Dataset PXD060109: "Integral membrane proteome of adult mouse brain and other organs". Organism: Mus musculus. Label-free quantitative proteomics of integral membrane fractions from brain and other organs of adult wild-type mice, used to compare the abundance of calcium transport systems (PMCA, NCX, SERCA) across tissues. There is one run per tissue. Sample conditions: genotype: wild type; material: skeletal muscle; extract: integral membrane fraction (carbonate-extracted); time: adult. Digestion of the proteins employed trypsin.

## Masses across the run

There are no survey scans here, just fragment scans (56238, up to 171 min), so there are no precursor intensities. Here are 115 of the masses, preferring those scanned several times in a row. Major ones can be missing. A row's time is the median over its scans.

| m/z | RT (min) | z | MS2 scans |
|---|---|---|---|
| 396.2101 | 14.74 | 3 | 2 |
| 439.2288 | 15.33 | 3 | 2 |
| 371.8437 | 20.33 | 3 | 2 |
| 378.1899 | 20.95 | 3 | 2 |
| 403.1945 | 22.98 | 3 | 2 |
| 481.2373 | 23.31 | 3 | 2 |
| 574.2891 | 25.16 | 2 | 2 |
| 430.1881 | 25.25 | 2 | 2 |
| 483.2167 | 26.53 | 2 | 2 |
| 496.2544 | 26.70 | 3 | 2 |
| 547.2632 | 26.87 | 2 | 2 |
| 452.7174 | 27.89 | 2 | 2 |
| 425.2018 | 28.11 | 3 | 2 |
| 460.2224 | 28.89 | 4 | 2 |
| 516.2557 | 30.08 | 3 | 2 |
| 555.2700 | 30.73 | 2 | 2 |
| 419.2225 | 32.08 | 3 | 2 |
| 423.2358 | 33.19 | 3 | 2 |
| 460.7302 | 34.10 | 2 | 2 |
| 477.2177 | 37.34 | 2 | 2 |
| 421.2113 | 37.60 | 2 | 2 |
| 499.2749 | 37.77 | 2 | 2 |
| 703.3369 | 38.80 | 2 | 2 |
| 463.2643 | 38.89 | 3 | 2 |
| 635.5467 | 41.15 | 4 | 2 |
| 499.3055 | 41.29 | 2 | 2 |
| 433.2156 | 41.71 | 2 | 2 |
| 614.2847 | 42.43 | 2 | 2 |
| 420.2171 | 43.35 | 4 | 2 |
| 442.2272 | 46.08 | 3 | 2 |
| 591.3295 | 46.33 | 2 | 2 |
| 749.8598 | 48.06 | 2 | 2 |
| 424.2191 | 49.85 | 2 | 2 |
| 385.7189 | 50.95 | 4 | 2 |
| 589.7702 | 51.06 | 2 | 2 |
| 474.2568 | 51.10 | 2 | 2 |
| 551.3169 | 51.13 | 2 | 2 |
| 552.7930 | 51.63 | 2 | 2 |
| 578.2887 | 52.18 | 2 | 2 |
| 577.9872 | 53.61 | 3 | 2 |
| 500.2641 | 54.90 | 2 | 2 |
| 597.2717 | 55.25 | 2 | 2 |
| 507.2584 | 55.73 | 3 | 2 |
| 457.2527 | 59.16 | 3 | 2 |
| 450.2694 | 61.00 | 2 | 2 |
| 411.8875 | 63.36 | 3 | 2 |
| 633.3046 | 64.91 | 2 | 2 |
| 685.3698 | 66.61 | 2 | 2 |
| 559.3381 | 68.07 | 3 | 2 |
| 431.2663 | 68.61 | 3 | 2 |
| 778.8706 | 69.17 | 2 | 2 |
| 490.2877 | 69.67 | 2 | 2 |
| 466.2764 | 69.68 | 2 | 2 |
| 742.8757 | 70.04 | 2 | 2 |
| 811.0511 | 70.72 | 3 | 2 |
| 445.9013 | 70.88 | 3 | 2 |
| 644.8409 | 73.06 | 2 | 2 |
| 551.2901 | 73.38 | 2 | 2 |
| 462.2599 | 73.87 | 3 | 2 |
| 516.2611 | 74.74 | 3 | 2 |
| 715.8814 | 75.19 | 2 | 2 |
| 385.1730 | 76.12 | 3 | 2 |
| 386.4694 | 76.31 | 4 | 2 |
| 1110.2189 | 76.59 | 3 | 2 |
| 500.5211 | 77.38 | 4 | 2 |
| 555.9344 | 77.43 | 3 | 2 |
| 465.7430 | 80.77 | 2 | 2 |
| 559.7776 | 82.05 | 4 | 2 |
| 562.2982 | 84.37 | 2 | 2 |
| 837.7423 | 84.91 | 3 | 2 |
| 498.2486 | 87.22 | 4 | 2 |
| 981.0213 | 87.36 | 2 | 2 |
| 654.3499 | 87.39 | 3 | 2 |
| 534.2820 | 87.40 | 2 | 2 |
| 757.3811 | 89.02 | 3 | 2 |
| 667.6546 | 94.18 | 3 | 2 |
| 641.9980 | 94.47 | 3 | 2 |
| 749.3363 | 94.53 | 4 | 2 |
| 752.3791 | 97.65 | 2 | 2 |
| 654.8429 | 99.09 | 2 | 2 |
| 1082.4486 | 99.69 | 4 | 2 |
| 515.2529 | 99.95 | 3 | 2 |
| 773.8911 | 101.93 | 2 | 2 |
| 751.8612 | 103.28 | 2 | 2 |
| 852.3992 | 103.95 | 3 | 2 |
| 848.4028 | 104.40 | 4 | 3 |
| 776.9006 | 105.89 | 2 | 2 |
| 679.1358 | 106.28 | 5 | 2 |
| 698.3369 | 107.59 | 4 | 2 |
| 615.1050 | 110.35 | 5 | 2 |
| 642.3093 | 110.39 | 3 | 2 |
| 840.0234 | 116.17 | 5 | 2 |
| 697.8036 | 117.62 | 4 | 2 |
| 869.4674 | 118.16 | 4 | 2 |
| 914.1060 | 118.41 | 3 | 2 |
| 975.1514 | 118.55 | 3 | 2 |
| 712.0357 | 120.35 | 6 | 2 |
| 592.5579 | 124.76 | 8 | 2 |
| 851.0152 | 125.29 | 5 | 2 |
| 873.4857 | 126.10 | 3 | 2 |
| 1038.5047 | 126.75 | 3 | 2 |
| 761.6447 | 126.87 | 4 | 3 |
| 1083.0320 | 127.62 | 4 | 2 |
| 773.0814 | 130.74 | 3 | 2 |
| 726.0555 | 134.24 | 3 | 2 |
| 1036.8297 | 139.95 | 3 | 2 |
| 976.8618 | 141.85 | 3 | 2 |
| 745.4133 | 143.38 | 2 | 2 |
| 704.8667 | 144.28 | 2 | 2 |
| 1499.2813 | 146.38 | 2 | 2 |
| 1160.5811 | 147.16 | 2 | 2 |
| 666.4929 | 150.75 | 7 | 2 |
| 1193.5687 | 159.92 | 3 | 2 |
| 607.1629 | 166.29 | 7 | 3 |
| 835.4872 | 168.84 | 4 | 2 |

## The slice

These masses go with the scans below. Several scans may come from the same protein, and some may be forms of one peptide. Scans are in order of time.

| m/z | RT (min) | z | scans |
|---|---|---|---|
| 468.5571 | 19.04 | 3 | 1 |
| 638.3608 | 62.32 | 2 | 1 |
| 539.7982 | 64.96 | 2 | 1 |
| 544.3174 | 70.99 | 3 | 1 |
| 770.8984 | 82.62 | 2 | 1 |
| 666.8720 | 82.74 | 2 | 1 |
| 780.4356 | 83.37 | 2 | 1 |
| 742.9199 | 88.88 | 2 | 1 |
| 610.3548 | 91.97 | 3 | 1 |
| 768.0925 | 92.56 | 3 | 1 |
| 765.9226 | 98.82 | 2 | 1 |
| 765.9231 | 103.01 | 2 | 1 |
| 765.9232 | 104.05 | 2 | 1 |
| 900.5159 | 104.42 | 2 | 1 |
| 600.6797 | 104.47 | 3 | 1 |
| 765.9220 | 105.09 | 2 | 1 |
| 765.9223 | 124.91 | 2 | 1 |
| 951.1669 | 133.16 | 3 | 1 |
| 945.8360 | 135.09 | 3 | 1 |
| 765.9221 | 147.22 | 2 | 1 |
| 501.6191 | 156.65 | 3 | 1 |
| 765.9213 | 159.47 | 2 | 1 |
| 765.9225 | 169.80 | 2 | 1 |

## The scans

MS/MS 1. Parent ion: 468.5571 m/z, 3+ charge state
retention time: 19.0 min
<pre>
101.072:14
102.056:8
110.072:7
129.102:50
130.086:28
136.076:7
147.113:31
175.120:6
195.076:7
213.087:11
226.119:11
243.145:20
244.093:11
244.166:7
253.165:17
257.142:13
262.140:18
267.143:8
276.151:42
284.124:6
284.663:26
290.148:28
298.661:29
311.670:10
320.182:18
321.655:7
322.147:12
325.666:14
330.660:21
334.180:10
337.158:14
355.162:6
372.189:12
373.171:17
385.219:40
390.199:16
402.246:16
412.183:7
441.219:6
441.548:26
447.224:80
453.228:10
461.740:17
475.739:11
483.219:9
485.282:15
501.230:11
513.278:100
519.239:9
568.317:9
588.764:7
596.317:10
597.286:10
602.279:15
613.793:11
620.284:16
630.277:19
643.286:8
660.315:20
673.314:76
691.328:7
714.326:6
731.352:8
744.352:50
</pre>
Best hit: unassigned

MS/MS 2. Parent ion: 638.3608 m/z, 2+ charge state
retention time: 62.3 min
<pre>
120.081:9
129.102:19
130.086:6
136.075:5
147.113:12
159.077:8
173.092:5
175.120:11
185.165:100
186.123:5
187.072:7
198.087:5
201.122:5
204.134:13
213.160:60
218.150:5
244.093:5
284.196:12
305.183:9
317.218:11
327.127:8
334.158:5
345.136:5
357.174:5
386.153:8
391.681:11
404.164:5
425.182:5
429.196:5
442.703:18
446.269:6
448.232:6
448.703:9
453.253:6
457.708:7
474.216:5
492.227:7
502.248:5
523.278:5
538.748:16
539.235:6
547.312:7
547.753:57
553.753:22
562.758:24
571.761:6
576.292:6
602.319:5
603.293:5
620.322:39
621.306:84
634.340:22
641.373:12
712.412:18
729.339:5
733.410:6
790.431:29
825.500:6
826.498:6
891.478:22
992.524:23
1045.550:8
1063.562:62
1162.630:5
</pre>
Best hit: IVATTGVSTEIGK
Assignment confidence: secure, 99%
From: Sarcoplasmic/endoplasmic reticulum calcium ATPase 1 (Atp2a1, Q8R429)
Peak identities: 129.102 -> y1-H2O | 130.086 -> y1-NH3 | 147.113 -> y1 | 159.077 -> int(TG) | 173.092 -> int(AT) | 185.165 -> a2 | 186.123 -> y2-H2O | 204.134 -> y2 | 213.160 -> b2 | 284.196 -> b3 | 317.218 -> y3 | 523.278 -> y11-H2O++ | 547.312 -> y5 | 634.340 -> y6 | 733.410 -> y7 | 790.431 -> y8 | 891.478 -> y9 | 992.524 -> y10 | 1045.550 -> y11-H2O | 1063.562 -> y11 | 1162.630 -> y12

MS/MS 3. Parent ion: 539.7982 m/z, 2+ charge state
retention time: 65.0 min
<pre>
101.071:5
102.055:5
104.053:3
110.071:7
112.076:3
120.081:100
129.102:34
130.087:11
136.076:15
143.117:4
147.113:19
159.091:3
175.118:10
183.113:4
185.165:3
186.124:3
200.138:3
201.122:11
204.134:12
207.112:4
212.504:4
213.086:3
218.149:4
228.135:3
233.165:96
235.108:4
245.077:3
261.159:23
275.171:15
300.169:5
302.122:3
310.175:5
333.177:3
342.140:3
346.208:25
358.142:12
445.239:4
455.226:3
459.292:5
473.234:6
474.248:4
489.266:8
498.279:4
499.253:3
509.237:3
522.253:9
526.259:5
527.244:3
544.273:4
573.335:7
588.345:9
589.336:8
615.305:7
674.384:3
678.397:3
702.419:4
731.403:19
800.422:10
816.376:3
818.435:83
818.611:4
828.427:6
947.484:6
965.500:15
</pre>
Best hit: LFSGTNIAAGK
Assignment confidence: secure, 99%
From: Sarcoplasmic/endoplasmic reticulum calcium ATPase 1 (Atp2a1, Q8R429) (or a close relative)
Peak identities: 120.081 -> imm F | 129.102 -> y1-H2O | 130.087 -> y1-NH3 | 147.113 -> y1 | 186.124 -> y2-H2O | 200.138 -> int(NI-CO) | 204.134 -> y2 | 207.112 -> int(FS-CO) | 228.135 -> int(NI) | 233.165 -> a2 | 235.108 -> int(FS) | 261.159 -> b2 | 275.171 -> y3 | 346.208 -> y4 | 459.292 -> y5 | 474.248 -> y10-H2O++ | 573.335 -> y6 | 674.384 -> y7 | 731.403 -> y8 | 800.422 -> y9-H2O | 818.435 -> y9 | 947.484 -> y10-H2O | 965.500 -> y10

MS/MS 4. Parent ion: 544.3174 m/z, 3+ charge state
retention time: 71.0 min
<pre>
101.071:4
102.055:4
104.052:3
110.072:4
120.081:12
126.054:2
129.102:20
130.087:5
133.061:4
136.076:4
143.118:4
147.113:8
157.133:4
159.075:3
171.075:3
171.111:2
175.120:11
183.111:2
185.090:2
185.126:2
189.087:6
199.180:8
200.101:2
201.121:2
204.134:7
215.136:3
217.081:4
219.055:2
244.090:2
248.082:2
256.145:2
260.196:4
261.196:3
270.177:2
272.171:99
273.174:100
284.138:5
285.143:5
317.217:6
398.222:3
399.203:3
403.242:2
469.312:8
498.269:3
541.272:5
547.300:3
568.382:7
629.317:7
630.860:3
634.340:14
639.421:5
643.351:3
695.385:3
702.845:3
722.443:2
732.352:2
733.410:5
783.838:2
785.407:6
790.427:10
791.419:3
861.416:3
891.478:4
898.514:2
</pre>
Against scan 2, this peptide measures about 355.22 Da heavier. Recurring here: that scan's y1, y2, y3, y6, y7, y8 and y9. Moved by the same mass: that scan's b2 to 568.382 (b6 here), b3 to 639.421 (b7 here).
Best hit: KAVGIVATTGVSTEIGK
Assignment confidence: secure, 99%
From: Sarcoplasmic/endoplasmic reticulum calcium ATPase 1 (Atp2a1, Q8R429)
Peak identities: 102.055 -> imm E | 129.102 -> y1-H2O | 130.087 -> y1-NH3 | 147.113 -> y1 | 183.111 -> b2-NH3 | 204.134 -> y2 | 317.217 -> y3 | 469.312 -> b5 | 568.382 -> b6 | 634.340 -> y6 | 639.421 -> b7 | 733.410 -> y7 | 790.427 -> y8 | 891.478 -> y9

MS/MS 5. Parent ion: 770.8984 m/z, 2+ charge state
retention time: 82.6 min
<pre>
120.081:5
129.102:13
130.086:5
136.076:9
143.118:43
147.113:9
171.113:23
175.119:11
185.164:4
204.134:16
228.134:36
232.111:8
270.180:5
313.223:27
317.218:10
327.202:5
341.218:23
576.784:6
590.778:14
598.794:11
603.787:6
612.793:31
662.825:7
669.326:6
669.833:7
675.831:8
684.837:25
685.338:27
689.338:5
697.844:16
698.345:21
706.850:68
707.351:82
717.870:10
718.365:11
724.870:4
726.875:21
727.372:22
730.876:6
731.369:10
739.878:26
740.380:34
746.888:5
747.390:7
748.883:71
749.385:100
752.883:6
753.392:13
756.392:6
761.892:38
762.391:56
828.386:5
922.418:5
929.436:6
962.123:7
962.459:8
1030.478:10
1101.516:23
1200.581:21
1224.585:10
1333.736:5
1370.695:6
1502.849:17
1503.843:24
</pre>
Compared with scan 4, the neutral mass is about 90.15 Da lighter. Shared peaks include scan 4's y1, y2 and y3.
Best hit: AVGIVATTGVSTEIGK, carrying a calcium ion in place of two protons (+37.947 Da) at an undetermined site
Assignment confidence: probable, 90%
From: Sarcoplasmic/endoplasmic reticulum calcium ATPase 1 (Atp2a1, Q8R429)
Peak identities: 129.102 -> y1-H2O | 130.086 -> y1-NH3 | 143.118 -> a2 | 147.113 -> y1 | 171.113 -> b2 | 204.134 -> y2 | 228.134 -> b3 | 270.180 -> int(VGI) | 313.223 -> a4 | 317.218 -> y3 | 341.218 -> b4 | 726.875 -> y15-NH3++ | 727.372 -> y15-NH3++ iso1 | 761.892 -> prec-H2O++ | 762.391 -> prec-NH3++ | 828.386 -> y8 | 929.436 -> y9 | 1030.478 -> y10 | 1101.516 -> y11 | 1200.581 -> y12 | 1224.585 -> b13 | 1370.695 -> y14

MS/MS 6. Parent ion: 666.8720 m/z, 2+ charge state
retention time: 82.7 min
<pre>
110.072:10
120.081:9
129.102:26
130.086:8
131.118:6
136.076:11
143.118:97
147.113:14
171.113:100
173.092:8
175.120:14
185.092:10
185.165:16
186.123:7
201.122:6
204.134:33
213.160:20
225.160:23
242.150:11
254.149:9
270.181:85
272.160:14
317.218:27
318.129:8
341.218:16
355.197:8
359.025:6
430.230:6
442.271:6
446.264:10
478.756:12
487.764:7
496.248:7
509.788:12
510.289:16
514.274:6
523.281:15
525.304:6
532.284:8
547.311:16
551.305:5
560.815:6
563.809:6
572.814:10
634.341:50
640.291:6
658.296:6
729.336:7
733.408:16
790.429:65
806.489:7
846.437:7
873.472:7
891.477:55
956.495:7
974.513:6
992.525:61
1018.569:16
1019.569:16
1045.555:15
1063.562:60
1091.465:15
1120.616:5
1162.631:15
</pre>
Compared with scan 2, this peptide measures about 57.02 Da heavier. Shared peaks include scan 2's y5, y6, y7, y8, y9, y10, y11 and y12. Moved by the same mass: scan 2's b2 to 270.181 (b3 here), b3 to 341.218 (b4 here).
Best hit: GIVATTGVSTEIGK
Assignment confidence: secure, 99%
From: Sarcoplasmic/endoplasmic reticulum calcium ATPase 1 (Atp2a1, Q8R429)
Peak identities: 129.102 -> y1-H2O | 130.086 -> y1-NH3 | 143.118 -> a2 | 147.113 -> y1 | 171.113 -> b2 | 173.092 -> int(AT) | 185.165 -> int(IV-CO) | 186.123 -> y2-H2O | 204.134 -> y2 | 213.160 -> int(IV) | 254.149 -> int(VAT-H2O) | 270.181 -> b3 | 272.160 -> int(VAT) | 317.218 -> y3 | 318.129 -> int(STE) | 341.218 -> b4 | 442.271 -> b5 | 446.264 -> y4 | 487.764 -> y10-H2O++ | 523.281 -> y11-H2O++ | 525.304 -> b6-H2O | 532.284 -> y11++ | 547.311 -> y5 | 572.814 -> y12-H2O++ | 634.341 -> y6 | 733.408 -> y7 | 790.429 -> y8 | 873.472 -> y9-H2O | 891.477 -> y9 | 974.513 -> y10-H2O | 992.525 -> y10 | 1045.555 -> y11-H2O | 1063.562 -> y11 | 1162.631 -> y12

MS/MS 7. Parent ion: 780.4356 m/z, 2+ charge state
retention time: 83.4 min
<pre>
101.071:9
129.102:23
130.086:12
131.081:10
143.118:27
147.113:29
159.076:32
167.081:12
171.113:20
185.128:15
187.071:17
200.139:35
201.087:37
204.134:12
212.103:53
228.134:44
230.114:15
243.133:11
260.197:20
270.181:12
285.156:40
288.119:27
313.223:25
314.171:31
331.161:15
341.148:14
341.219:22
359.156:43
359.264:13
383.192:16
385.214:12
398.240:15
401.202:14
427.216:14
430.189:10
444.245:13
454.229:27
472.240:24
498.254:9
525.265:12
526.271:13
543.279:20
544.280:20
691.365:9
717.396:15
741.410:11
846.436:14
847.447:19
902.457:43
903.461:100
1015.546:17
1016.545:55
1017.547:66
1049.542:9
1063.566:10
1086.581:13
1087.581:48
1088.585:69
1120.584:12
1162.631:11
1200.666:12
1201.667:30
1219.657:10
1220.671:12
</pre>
Against scan 5, the neutral mass is about 19.07 Da heavier. Recurring here: that scan's b2, b3, b4, y1 and y2. Moved by the same mass: scan 5's y8 to 847.447, y10 to 1049.542, y11 to 1120.584, y12 to 1219.657.
Best hit: AVGIVATTGVSTE[Carbamidomethyl]IGK
Assignment confidence: favoured, 70%
Could also be: none of these, outside chance, 30%
From: Sarcoplasmic/endoplasmic reticulum calcium ATPase 1 (Atp2a1, Q8R429), if the peptide is right
Peak identities: 129.102 -> y1-H2O | 130.086 -> y1-NH3 | 143.118 -> a2 | 147.113 -> y1 | 171.113 -> b2 | 200.139 -> a3 | 204.134 -> y2 | 228.134 -> b3 | 313.223 -> a4 | 341.219 -> b4 | 691.365 -> y6 | 847.447 -> y8 | 1049.542 -> y10 | 1120.584 -> y11 | 1219.657 -> y12 | 1220.671 -> y12 iso1

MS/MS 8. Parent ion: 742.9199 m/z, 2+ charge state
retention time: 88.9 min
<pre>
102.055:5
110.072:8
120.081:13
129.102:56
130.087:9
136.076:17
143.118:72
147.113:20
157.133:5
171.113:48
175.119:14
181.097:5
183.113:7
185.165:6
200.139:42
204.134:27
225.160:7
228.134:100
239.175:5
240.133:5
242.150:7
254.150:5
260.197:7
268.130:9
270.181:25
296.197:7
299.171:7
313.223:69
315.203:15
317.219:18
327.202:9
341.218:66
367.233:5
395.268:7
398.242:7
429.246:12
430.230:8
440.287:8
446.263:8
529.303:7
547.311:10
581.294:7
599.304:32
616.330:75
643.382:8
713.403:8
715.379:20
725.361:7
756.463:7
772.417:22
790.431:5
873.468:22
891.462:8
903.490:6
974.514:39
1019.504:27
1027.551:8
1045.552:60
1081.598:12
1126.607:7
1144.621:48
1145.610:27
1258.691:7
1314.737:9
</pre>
Best hit: unknown

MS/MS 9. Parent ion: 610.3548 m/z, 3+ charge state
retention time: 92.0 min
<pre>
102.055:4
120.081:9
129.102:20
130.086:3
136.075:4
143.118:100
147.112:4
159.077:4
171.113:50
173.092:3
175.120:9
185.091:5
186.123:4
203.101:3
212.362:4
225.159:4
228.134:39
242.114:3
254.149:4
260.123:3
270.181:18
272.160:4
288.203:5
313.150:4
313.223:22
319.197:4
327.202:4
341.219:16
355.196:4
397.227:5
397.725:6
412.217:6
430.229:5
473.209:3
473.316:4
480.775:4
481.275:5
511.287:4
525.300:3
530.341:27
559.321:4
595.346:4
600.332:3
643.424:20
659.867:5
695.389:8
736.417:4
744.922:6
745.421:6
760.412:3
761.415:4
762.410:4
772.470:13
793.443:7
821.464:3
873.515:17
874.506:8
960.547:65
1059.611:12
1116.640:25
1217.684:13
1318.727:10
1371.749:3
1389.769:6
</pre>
Compared with scan 5, the neutral mass is about 288.26 Da heavier. Shared peaks include scan 5's b2, b3 and b4. Moved by the same mass: that scan's y8 to 1116.640 (y10 here), y9 to 1217.684 (y11 here), y10 to 1318.727 (y12 here), y11 to 1389.769 (y13 here).
Best hit: AVGIVATTGVSTEIGK[Carbamidomethyl]IR
Assignment confidence: probable, 90%
From: Sarcoplasmic/endoplasmic reticulum calcium ATPase 1 (Atp2a1, Q8R429)
Peak identities: 102.055 -> imm E | 143.118 -> a2 | 159.077 -> int(TG) | 171.113 -> b2 | 173.092 -> int(AT) | 175.120 -> y1 | 185.091 -> int(TT-H2O) | 203.101 -> int(TT) | 228.134 -> b3 | 242.114 -> int(TTG-H2O) | 254.149 -> int(VAT-H2O) | 260.123 -> int(TTG) | 270.181 -> int(VGI) | 272.160 -> int(VAT) | 288.203 -> y2 | 313.223 -> a4 | 341.219 -> b4 | 473.316 -> y3 | 480.775 -> y8++ | 481.275 -> y8++ iso1 | 530.341 -> y4 | 643.424 -> y5 | 659.867 -> y12++ | 695.389 -> y13++ | 744.922 -> y14++ | 745.421 -> y14++ iso1 | 772.470 -> y6 | 821.464 -> y16-NH3++ | 873.515 -> y7 | 960.547 -> y8 | 1059.611 -> y9 | 1116.640 -> y10 | 1217.684 -> y11 | 1318.727 -> y12 | 1371.749 -> y13-H2O | 1389.769 -> y13

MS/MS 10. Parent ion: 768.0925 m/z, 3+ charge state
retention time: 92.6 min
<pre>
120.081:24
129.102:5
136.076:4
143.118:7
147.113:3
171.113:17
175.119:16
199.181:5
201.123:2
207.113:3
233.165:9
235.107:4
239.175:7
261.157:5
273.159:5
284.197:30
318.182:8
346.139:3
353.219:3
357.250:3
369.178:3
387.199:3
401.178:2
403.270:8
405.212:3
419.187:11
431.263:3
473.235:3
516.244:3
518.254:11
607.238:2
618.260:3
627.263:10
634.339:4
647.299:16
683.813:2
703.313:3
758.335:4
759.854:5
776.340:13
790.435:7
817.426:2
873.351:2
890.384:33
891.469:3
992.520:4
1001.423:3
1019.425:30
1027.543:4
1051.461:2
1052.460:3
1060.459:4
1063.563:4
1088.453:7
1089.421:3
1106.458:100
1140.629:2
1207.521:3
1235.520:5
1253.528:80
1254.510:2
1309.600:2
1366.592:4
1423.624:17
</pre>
Relative to scan 4, the neutral mass is about 671.33 Da heavier. The peaks in common include scan 4's y1, y6, y8 and y9. Shifted by that mass: that scan's b5 to 1140.629 (b13 here).
Best hit: SGTNIAAGKAVGIVATTGVSTEIGK
Assignment confidence: probable, 90%
From: Sarcoplasmic/endoplasmic reticulum calcium ATPase 1 (Atp2a1, Q8R429)
Peak identities: 129.102 -> y1-H2O | 147.113 -> y1 | 387.199 -> y8-NH3++ | 473.235 -> b5 | 634.339 -> y6 | 790.435 -> y8 | 891.469 -> y9 | 992.520 -> y10 | 1027.543 -> b12 | 1063.563 -> y11 | 1140.629 -> b13

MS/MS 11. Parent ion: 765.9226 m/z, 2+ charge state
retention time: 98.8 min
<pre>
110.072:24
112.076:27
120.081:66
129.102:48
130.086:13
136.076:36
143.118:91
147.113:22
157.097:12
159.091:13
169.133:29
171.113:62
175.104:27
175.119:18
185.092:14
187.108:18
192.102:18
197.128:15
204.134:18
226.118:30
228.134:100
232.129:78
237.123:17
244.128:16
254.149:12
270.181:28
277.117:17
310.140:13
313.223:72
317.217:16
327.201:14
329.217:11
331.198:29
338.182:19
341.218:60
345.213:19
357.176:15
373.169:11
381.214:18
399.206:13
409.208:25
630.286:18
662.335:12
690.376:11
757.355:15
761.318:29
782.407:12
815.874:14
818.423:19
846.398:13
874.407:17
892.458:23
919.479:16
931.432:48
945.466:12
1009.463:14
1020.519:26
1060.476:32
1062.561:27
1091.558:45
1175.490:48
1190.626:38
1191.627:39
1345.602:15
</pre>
Against scan 5, the neutral mass is about 9.95 Da lighter. Recurring here: that scan's b2, b3, b4, y1, y2 and y3. Shifted by that mass: scan 5's y8 to 818.423, y9 to 919.479, y10 to 1020.519, y11 to 1091.558, y12 to 1190.626.
Best hit: AVGIVATTGVS[Formyl]TEIGK
Assignment confidence: uncertain, 55%
Could also be: AVGIVATTGVST[Formyl]EIGK, outside chance, 30%; none of these, outside chance, 15%
Same sequence; the site is what is uncertain.
From: Sarcoplasmic/endoplasmic reticulum calcium ATPase 1 (Atp2a1, Q8R429)
Peak identities, taking the likeliest candidate: 129.102 -> y1-H2O | 130.086 -> y1-NH3 | 143.118 -> a2 | 147.113 -> y1 | 171.113 -> b2 | 187.108 -> y2-NH3 | 204.134 -> y2 | 228.134 -> b3 | 270.181 -> int(VGI) | 313.223 -> a4 | 317.217 -> y3 | 341.218 -> b4 | 373.169 -> int(TGVS[Formyl]) | 662.335 -> y6 | 818.423 -> y8 | 919.479 -> y9 | 1020.519 -> y10 | 1091.558 -> y11 | 1190.626 -> y12 | 1191.627 -> y12 iso1

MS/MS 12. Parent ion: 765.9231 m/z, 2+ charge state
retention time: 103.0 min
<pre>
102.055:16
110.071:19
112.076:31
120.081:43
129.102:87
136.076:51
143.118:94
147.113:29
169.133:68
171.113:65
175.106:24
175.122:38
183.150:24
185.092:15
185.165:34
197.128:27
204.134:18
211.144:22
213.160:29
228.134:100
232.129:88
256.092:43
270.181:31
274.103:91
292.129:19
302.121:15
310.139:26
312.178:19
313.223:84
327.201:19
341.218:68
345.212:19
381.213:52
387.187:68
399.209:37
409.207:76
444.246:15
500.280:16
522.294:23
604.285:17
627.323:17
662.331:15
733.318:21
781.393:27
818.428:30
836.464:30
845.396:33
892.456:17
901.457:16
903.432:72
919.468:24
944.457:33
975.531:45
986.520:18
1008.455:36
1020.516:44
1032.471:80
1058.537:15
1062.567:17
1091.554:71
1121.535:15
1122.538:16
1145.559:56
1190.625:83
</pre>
Best hit: AVGIVATTGVS[Formyl]TEIGK
Assignment confidence: outside chance, 20%
Could also be: AVGIVATTGVST[Formyl]EIGK, outside chance, 10%; none of these, favoured, 70%
Same sequence; the site is what is uncertain.
From: Sarcoplasmic/endoplasmic reticulum calcium ATPase 1 (Atp2a1, Q8R429), if the peptide is right
Peak identities, taking the likeliest candidate: 102.055 -> imm E | 129.102 -> y1-H2O | 143.118 -> a2 | 147.113 -> y1 | 171.113 -> b2 | 204.134 -> y2 | 228.134 -> b3 | 270.181 -> int(VGI) | 313.223 -> a4 | 341.218 -> b4 | 662.331 -> y6 | 818.428 -> y8 | 901.457 -> y9-H2O | 919.468 -> y9 | 1020.516 -> y10 | 1091.554 -> y11 | 1190.625 -> y12

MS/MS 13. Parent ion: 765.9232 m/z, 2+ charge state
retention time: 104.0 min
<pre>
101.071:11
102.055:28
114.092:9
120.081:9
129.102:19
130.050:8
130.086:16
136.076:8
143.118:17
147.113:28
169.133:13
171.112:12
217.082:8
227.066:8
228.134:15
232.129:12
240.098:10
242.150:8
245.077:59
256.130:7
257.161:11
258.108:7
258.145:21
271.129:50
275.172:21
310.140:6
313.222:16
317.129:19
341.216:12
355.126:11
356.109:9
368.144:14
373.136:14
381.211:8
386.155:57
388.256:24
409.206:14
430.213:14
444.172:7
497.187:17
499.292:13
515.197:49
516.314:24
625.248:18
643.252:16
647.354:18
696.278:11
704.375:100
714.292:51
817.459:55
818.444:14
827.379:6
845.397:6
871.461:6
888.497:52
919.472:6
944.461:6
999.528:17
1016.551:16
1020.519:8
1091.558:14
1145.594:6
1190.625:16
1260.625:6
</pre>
Best hit: AVGIVATTGVS[Formyl]TEIGK
Assignment confidence: outside chance, 15%
Could also be: AVGIVATTGVST[Formyl]EIGK, outside chance, 10%; AVGIVATT[Formyl]GVSTEIGK, outside chance, 10%; none of these, favoured, 65%
Same sequence; the site is what is uncertain.
From: Sarcoplasmic/endoplasmic reticulum calcium ATPase 1 (Atp2a1, Q8R429), if the peptide is right
Peak identities, taking the likeliest candidate: 102.055 -> imm E | 129.102 -> y1-H2O | 130.086 -> y1-NH3 | 143.118 -> a2 | 147.113 -> y1 | 171.112 -> b2 | 228.134 -> b3 | 313.222 -> a4 | 341.216 -> b4 | 919.472 -> y9 | 1020.519 -> y10 | 1091.558 -> y11 | 1190.625 -> y12

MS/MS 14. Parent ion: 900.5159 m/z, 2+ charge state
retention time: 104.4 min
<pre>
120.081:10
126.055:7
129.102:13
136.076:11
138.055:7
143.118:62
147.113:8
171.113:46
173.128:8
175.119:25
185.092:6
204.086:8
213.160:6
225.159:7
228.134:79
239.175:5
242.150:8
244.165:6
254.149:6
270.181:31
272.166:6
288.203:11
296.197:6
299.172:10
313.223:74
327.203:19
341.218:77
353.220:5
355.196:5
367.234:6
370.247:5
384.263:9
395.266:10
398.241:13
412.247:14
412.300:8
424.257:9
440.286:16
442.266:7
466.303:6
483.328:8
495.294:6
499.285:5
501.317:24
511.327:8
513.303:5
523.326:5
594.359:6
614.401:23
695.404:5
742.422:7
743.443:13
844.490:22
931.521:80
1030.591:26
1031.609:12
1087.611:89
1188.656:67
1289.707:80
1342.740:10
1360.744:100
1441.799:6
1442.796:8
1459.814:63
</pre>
Against scan 9, the neutral mass is about 29.03 Da lighter. The peaks in common include that scan's b2, b3, b4, y1 and y2. Shifted by that mass: scan 9's y4 to 501.317, y5 to 614.401, y6 to 743.443, y7 to 844.490, y8 to 931.521.
Best hit: AVGIVATTGVSTEIGK[Formyl]IR
Assignment confidence: probable, 90%
From: Sarcoplasmic/endoplasmic reticulum calcium ATPase 1 (Atp2a1, Q8R429)
Peak identities: 143.118 -> a2 | 171.113 -> b2 | 175.119 -> y1 | 213.160 -> int(IV) | 228.134 -> b3 | 270.181 -> int(K[Formyl]I) | 288.203 -> y2 | 313.223 -> a4 | 327.203 -> int(IGK[Formyl]) | 341.218 -> b4 | 440.286 -> b5 | 483.328 -> a6 | 501.317 -> y4 | 511.327 -> b6 | 594.359 -> b7-H2O | 614.401 -> y5 | 695.404 -> b8-H2O | 743.443 -> y6 | 844.490 -> y7 | 931.521 -> y8 | 1030.591 -> y9 | 1087.611 -> y10 | 1188.656 -> y11 | 1289.707 -> y12 | 1342.740 -> y13-H2O | 1360.744 -> y13 | 1441.799 -> y14-H2O | 1442.796 -> y14-NH3 | 1459.814 -> y14

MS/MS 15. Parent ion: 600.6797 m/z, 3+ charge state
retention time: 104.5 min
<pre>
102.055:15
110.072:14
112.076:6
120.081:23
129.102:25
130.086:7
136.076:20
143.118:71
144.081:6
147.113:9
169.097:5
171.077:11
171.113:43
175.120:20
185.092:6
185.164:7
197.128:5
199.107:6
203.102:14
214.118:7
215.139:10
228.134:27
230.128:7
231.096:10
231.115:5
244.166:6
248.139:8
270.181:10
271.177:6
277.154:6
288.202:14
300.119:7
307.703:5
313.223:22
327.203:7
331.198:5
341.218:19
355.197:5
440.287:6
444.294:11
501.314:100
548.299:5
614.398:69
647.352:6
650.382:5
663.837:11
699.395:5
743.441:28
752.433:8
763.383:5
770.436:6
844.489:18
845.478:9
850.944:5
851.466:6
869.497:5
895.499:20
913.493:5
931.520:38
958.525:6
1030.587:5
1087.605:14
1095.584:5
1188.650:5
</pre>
Same neutral mass as scan 14, at another charge and at about the same time. Recurring here: scan 14's y4, y5, y6, y7, y8, y9, y10 and y11.
Best hit: AVGIVATTGVSTEIGK[Formyl]IR
Assignment confidence: probable, 90%
From: Sarcoplasmic/endoplasmic reticulum calcium ATPase 1 (Atp2a1, Q8R429)
Peak identities: 102.055 -> imm E | 143.118 -> a2 | 171.113 -> b2 | 175.120 -> y1 | 185.092 -> int(TT-H2O) | 203.102 -> int(TT) | 214.118 -> int(GK[Formyl]) | 228.134 -> b3 | 231.096 -> int(TE) | 270.181 -> int(K[Formyl]I) | 271.177 -> y2-NH3 | 288.202 -> y2 | 307.703 -> y5++ | 313.223 -> a4 | 327.203 -> int(IGK[Formyl]) | 341.218 -> b4 | 440.287 -> b5 | 444.294 -> y3 | 501.314 -> y4 | 614.398 -> y5 | 743.441 -> y6 | 752.433 -> b9-H2O | 770.436 -> b9 | 844.489 -> y7 | 931.520 -> y8 | 1030.587 -> y9 | 1087.605 -> y10 | 1188.650 -> y11

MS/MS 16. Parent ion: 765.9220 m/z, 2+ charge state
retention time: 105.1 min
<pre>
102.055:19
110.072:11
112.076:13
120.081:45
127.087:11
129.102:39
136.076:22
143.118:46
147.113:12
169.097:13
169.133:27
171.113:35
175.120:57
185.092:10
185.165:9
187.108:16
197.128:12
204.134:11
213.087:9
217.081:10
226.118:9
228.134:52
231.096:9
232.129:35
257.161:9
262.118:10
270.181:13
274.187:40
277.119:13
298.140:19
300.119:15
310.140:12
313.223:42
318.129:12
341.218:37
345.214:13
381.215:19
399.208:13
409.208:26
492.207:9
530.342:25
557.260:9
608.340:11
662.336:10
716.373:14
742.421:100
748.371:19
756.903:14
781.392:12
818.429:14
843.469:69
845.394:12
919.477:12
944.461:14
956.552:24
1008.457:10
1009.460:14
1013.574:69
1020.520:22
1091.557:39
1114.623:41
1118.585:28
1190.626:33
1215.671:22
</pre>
Best hit: AVGIVATTGVS[Formyl]TEIGK
Assignment confidence: outside chance, 35%
Could also be: AVGIVATTGVST[Formyl]EIGK, outside chance, 20%; none of these, uncertain, 45%
Same sequence; the site is what is uncertain.
From: Sarcoplasmic/endoplasmic reticulum calcium ATPase 1 (Atp2a1, Q8R429), if the peptide is right
Peak identities, taking the likeliest candidate: 102.055 -> imm E | 129.102 -> y1-H2O | 143.118 -> a2 | 147.113 -> y1 | 171.113 -> b2 | 187.108 -> y2-NH3 | 204.134 -> y2 | 228.134 -> b3 | 270.181 -> int(VGI) | 313.223 -> a4 | 341.218 -> b4 | 662.336 -> y6 | 818.429 -> y8 | 919.477 -> y9 | 1020.520 -> y10 | 1091.557 -> y11 | 1190.626 -> y12

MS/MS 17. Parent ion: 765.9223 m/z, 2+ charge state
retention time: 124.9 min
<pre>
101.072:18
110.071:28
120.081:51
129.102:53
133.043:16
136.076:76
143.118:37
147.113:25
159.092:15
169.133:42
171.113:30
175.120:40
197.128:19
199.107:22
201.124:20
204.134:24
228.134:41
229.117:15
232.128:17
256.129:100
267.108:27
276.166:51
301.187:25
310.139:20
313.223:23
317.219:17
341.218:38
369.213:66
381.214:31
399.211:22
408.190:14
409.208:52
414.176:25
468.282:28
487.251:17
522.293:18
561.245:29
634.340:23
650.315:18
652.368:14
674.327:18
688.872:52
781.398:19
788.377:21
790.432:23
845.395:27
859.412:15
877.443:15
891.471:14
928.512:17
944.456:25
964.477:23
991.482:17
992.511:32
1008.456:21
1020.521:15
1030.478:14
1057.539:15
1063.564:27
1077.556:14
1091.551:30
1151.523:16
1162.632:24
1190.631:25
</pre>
Relative to scan 5, the neutral mass is about 9.95 Da lighter. Recurring here: scan 5's y1, y2 and y3.
Best hit: [Formyl]-AVGIVATTGVSTEIGK
Assignment confidence: probable, 85%
Could also be: none of these, outside chance, 15%
From: Sarcoplasmic/endoplasmic reticulum calcium ATPase 1 (Atp2a1, Q8R429)
Peak identities: 129.102 -> y1-H2O | 147.113 -> y1 | 171.113 -> a2 | 199.107 -> b2 | 204.134 -> y2 | 228.134 -> a3 | 256.129 -> b3 | 317.219 -> y3 | 341.218 -> a4 | 369.213 -> b4 | 468.282 -> b5 | 634.340 -> y6 | 790.432 -> y8 | 891.471 -> y9 | 1063.564 -> y11 | 1162.632 -> y12

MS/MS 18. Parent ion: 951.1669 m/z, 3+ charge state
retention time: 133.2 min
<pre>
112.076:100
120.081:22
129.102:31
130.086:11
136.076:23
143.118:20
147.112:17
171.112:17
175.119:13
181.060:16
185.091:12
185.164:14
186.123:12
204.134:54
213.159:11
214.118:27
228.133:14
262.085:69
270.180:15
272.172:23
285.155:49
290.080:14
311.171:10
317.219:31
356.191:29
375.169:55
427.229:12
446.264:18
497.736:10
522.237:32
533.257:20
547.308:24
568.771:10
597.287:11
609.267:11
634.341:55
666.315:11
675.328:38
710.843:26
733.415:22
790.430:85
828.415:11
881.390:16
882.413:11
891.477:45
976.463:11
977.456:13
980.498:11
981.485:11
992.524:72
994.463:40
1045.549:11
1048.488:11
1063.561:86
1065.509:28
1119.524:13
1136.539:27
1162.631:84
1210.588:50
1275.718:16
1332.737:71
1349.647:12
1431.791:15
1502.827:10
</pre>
Compared with scan 17, this peptide measures about 1320.65 Da heavier. Recurring here: that scan's y1, y2, y3, y6, y8, y9, y11 and y12.
Best hit: NM[Oxidation]LFSGTNIAAGK[Formyl]AVGIVATTGVSTEIGK
Assignment confidence: probable, 90%
From: Sarcoplasmic/endoplasmic reticulum calcium ATPase 1 (Atp2a1, Q8R429)
Peak identities: 120.081 -> imm F | 129.102 -> y1-H2O | 130.086 -> y1-NH3 | 143.118 -> int(AV-CO) | 147.112 -> y1 | 171.112 -> int(AV) | 185.164 -> int(IV-CO) | 186.123 -> y2-H2O | 204.134 -> y2 | 213.159 -> int(IV) | 214.118 -> int(GK[Formyl]) | 228.133 -> int(NI) | 262.085 -> b2 | 270.180 -> int(VGI) | 285.155 -> int(AGK[Formyl]) | 311.171 -> b3-CH4SO | 317.219 -> y3 | 356.191 -> int(AAGK[Formyl]) | 375.169 -> b3 | 446.264 -> y4 | 522.237 -> b4 | 547.308 -> y5 | 609.267 -> b5 | 634.341 -> y6 | 675.328 -> b13++ | 710.843 -> b14++ | 733.415 -> y7 | 790.430 -> y8 | 891.477 -> y9 | 976.463 -> b9-H2O | 992.524 -> y10 | 994.463 -> b9 | 1045.549 -> y11-H2O | 1063.561 -> y11 | 1065.509 -> b10 | 1136.539 -> b11 | 1162.631 -> y12 | 1275.718 -> y13 | 1332.737 -> y14 | 1349.647 -> b13 | 1431.791 -> y15

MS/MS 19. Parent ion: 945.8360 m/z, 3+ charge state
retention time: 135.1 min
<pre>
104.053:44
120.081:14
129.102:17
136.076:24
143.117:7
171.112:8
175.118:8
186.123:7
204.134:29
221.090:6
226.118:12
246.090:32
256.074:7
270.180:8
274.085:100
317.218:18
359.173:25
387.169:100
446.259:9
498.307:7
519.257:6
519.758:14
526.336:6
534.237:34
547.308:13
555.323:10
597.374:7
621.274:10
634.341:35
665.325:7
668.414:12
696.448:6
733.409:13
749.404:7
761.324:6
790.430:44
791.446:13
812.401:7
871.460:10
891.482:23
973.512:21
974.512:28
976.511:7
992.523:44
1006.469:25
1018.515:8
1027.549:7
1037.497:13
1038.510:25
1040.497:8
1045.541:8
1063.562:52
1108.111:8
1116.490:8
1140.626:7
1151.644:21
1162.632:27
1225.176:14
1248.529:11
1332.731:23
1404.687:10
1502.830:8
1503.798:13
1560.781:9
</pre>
Relative to scan 18, the neutral mass is about 15.99 Da lighter. Shared peaks include scan 18's y6, y7, y8, y9, y10, y11, y12 and y14.
Best hit: [Formyl]-NMLFSGTNIAAGKAVGIVATTGVSTEIGK
Assignment confidence: probable, 90%
From: Sarcoplasmic/endoplasmic reticulum calcium ATPase 1 (Atp2a1, Q8R429)
Peak identities: 104.053 -> imm M | 120.081 -> imm F | 129.102 -> y1-H2O | 143.117 -> int(AV-CO) | 171.112 -> int(AV) | 186.123 -> y2-H2O | 204.134 -> y2 | 246.090 -> a2 | 256.074 -> b2-H2O | 270.180 -> int(VGI) | 274.085 -> b2 | 317.218 -> y3 | 359.173 -> a3 | 387.169 -> b3 | 446.259 -> y4 | 534.237 -> b4 | 547.308 -> y5 | 621.274 -> b5 | 634.341 -> y6 | 733.409 -> y7 | 761.324 -> b7-H2O | 790.430 -> y8 | 891.482 -> y9 | 974.512 -> y10-H2O | 992.523 -> y10 | 1006.469 -> b9 | 1045.541 -> y11-H2O | 1063.562 -> y11 | 1108.111 -> y24++ | 1151.644 -> y25++ | 1162.632 -> y12 | 1225.176 -> y26++ | 1332.731 -> y14 | 1404.687 -> b14 | 1502.830 -> y16 | 1560.781 -> b16

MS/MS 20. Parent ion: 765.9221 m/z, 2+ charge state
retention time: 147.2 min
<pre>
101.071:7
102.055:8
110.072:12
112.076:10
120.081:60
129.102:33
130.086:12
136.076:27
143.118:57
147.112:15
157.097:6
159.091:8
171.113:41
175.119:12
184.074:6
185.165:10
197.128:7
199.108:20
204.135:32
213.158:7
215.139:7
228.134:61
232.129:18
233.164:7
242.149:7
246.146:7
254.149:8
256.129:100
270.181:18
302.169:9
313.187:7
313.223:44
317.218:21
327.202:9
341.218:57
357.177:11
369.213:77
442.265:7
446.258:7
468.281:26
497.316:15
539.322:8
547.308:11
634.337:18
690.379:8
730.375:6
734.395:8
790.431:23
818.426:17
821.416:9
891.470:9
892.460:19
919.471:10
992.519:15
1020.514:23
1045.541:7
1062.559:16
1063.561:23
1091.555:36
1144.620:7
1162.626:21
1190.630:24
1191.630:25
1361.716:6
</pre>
Best hit: unidentified

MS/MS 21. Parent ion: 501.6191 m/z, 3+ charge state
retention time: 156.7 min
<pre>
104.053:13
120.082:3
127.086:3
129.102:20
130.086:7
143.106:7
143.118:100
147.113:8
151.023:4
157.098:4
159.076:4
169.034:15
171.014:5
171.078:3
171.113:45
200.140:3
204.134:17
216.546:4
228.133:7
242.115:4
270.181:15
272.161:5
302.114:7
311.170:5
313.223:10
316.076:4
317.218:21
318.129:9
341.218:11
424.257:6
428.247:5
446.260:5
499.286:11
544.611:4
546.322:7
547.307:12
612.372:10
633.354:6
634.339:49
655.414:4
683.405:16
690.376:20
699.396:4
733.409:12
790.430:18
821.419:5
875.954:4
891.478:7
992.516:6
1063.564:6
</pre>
Compared with scan 17, the neutral mass is about 27.99 Da lighter. Recurring here: scan 17's y1, y2, y3, y6, y8, y9 and y11. Moved by the same mass: scan 17's b2 to 171.113, b3 to 228.133, b4 to 341.218.
Best hit: AVGIVATTGVSTEIGK
Assignment confidence: secure, 99%
From: Sarcoplasmic/endoplasmic reticulum calcium ATPase 1 (Atp2a1, Q8R429)
Peak identities: 129.102 -> y1-H2O | 130.086 -> y1-NH3 | 143.118 -> a2 | 147.113 -> y1 | 157.098 -> int(VG) | 159.076 -> int(TG) | 171.113 -> b2 | 200.140 -> a3 | 204.134 -> y2 | 228.133 -> b3 | 270.181 -> int(VGI) | 272.161 -> int(VAT) | 313.223 -> a4 | 317.218 -> y3 | 318.129 -> int(STE) | 341.218 -> b4 | 428.247 -> y4-H2O | 446.260 -> y4 | 547.307 -> y5 | 612.372 -> b7 | 634.339 -> y6 | 733.409 -> y7 | 790.430 -> y8 | 891.478 -> y9 | 992.516 -> y10 | 1063.564 -> y11

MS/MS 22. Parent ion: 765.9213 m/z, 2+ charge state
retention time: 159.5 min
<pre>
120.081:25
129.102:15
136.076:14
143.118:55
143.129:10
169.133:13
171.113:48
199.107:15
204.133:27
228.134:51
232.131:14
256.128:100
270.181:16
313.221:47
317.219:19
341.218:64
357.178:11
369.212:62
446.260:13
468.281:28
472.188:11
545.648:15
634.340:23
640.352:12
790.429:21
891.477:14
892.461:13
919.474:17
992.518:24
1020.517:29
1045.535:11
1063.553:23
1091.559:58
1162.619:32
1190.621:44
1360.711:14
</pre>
Best hit: no confident match

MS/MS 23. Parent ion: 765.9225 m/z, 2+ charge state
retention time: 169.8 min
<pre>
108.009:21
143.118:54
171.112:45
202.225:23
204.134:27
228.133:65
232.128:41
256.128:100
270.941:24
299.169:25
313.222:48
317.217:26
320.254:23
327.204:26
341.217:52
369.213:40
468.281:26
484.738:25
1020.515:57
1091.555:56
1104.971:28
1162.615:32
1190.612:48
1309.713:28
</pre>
Best hit: AVGIVATTGVS[Formyl]TEIGK
Assignment confidence: outside chance, 15%
Could also be: AVGIVAT[Formyl]TGVSTEIGK, outside chance, 10%; AVGIVATT[Formyl]GVSTEIGK, outside chance, 10%; AVGIVATTGVST[Formyl]EIGK, outside chance, 10%; none of these, uncertain, 55%
Same sequence; the site is what is uncertain.
From: Sarcoplasmic/endoplasmic reticulum calcium ATPase 1 (Atp2a1, Q8R429), if the peptide is right
Peak identities, taking the likeliest candidate: 143.118 -> a2 | 171.112 -> b2 | 204.134 -> y2 | 228.133 -> b3 | 313.222 -> a4 | 317.217 -> y3 | 341.217 -> b4 | 1020.515 -> y10 | 1091.555 -> y11 | 1190.612 -> y12

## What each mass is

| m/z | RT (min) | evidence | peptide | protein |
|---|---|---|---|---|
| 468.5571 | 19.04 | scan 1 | unknown | - |
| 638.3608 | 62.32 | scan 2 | IVATTGVSTEIGK | Atp2a1 |
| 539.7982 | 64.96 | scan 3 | LFSGTNIAAGK | Atp2a1 (or a close relative) |
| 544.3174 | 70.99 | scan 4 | KAVGIVATTGVSTEIGK | Atp2a1 |
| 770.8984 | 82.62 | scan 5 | AVGIVATTGVSTEIGK and a calcium ion in place of two protons (+37.947 Da), position not fixed by the fragments | Atp2a1 |
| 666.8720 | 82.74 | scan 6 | GIVATTGVSTEIGK | Atp2a1 |
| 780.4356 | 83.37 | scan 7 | AVGIVATTGVSTE[Carbamidomethyl]IGK (uncertain) | Atp2a1, if the peptide is right |
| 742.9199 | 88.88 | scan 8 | unknown | - |
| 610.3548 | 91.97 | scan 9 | AVGIVATTGVSTEIGK[Carbamidomethyl]IR | Atp2a1 |
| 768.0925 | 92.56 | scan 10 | SGTNIAAGKAVGIVATTGVSTEIGK | Atp2a1 |
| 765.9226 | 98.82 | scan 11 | AVGIVATTGVS[Formyl]TEIGK (site uncertain) | Atp2a1 |
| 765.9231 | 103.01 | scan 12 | AVGIVATTGVS[Formyl]TEIGK (only a guess) | Atp2a1, if the peptide is right |
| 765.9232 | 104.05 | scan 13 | AVGIVATTGVS[Formyl]TEIGK (only a guess) | Atp2a1, if the peptide is right |
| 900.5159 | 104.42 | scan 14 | AVGIVATTGVSTEIGK[Formyl]IR | Atp2a1 |
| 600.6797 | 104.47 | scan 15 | AVGIVATTGVSTEIGK[Formyl]IR | Atp2a1 |
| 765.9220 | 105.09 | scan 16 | AVGIVATTGVS[Formyl]TEIGK (only a guess) | Atp2a1, if the peptide is right |
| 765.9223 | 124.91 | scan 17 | [Formyl]-AVGIVATTGVSTEIGK | Atp2a1 |
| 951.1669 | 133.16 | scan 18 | NM[Oxidation]LFSGTNIAAGK[Formyl]AVGIVATTGVSTEIGK | Atp2a1 |
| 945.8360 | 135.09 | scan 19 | [Formyl]-NMLFSGTNIAAGKAVGIVATTGVSTEIGK | Atp2a1 |
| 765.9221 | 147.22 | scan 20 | unknown | - |
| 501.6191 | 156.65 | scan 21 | AVGIVATTGVSTEIGK | Atp2a1 |
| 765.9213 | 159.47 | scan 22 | unknown | - |
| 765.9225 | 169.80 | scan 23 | AVGIVATTGVS[Formyl]TEIGK (only a guess) | Atp2a1, if the peptide is right |

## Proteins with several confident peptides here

- Scans 2, 3, 4, 5, 6, 9, 10, 11, 14, 15, 17, 18, 19 and 21: 8 peptides of Sarcoplasmic/endoplasmic reticulum calcium ATPase 1 (Atp2a1, Q8R429). These scans cover residues 206-236 of its 994 residues. 1 of the peptides could also come from a close relative. Scans 7, 12, 13, 16 and 23 may belong here too.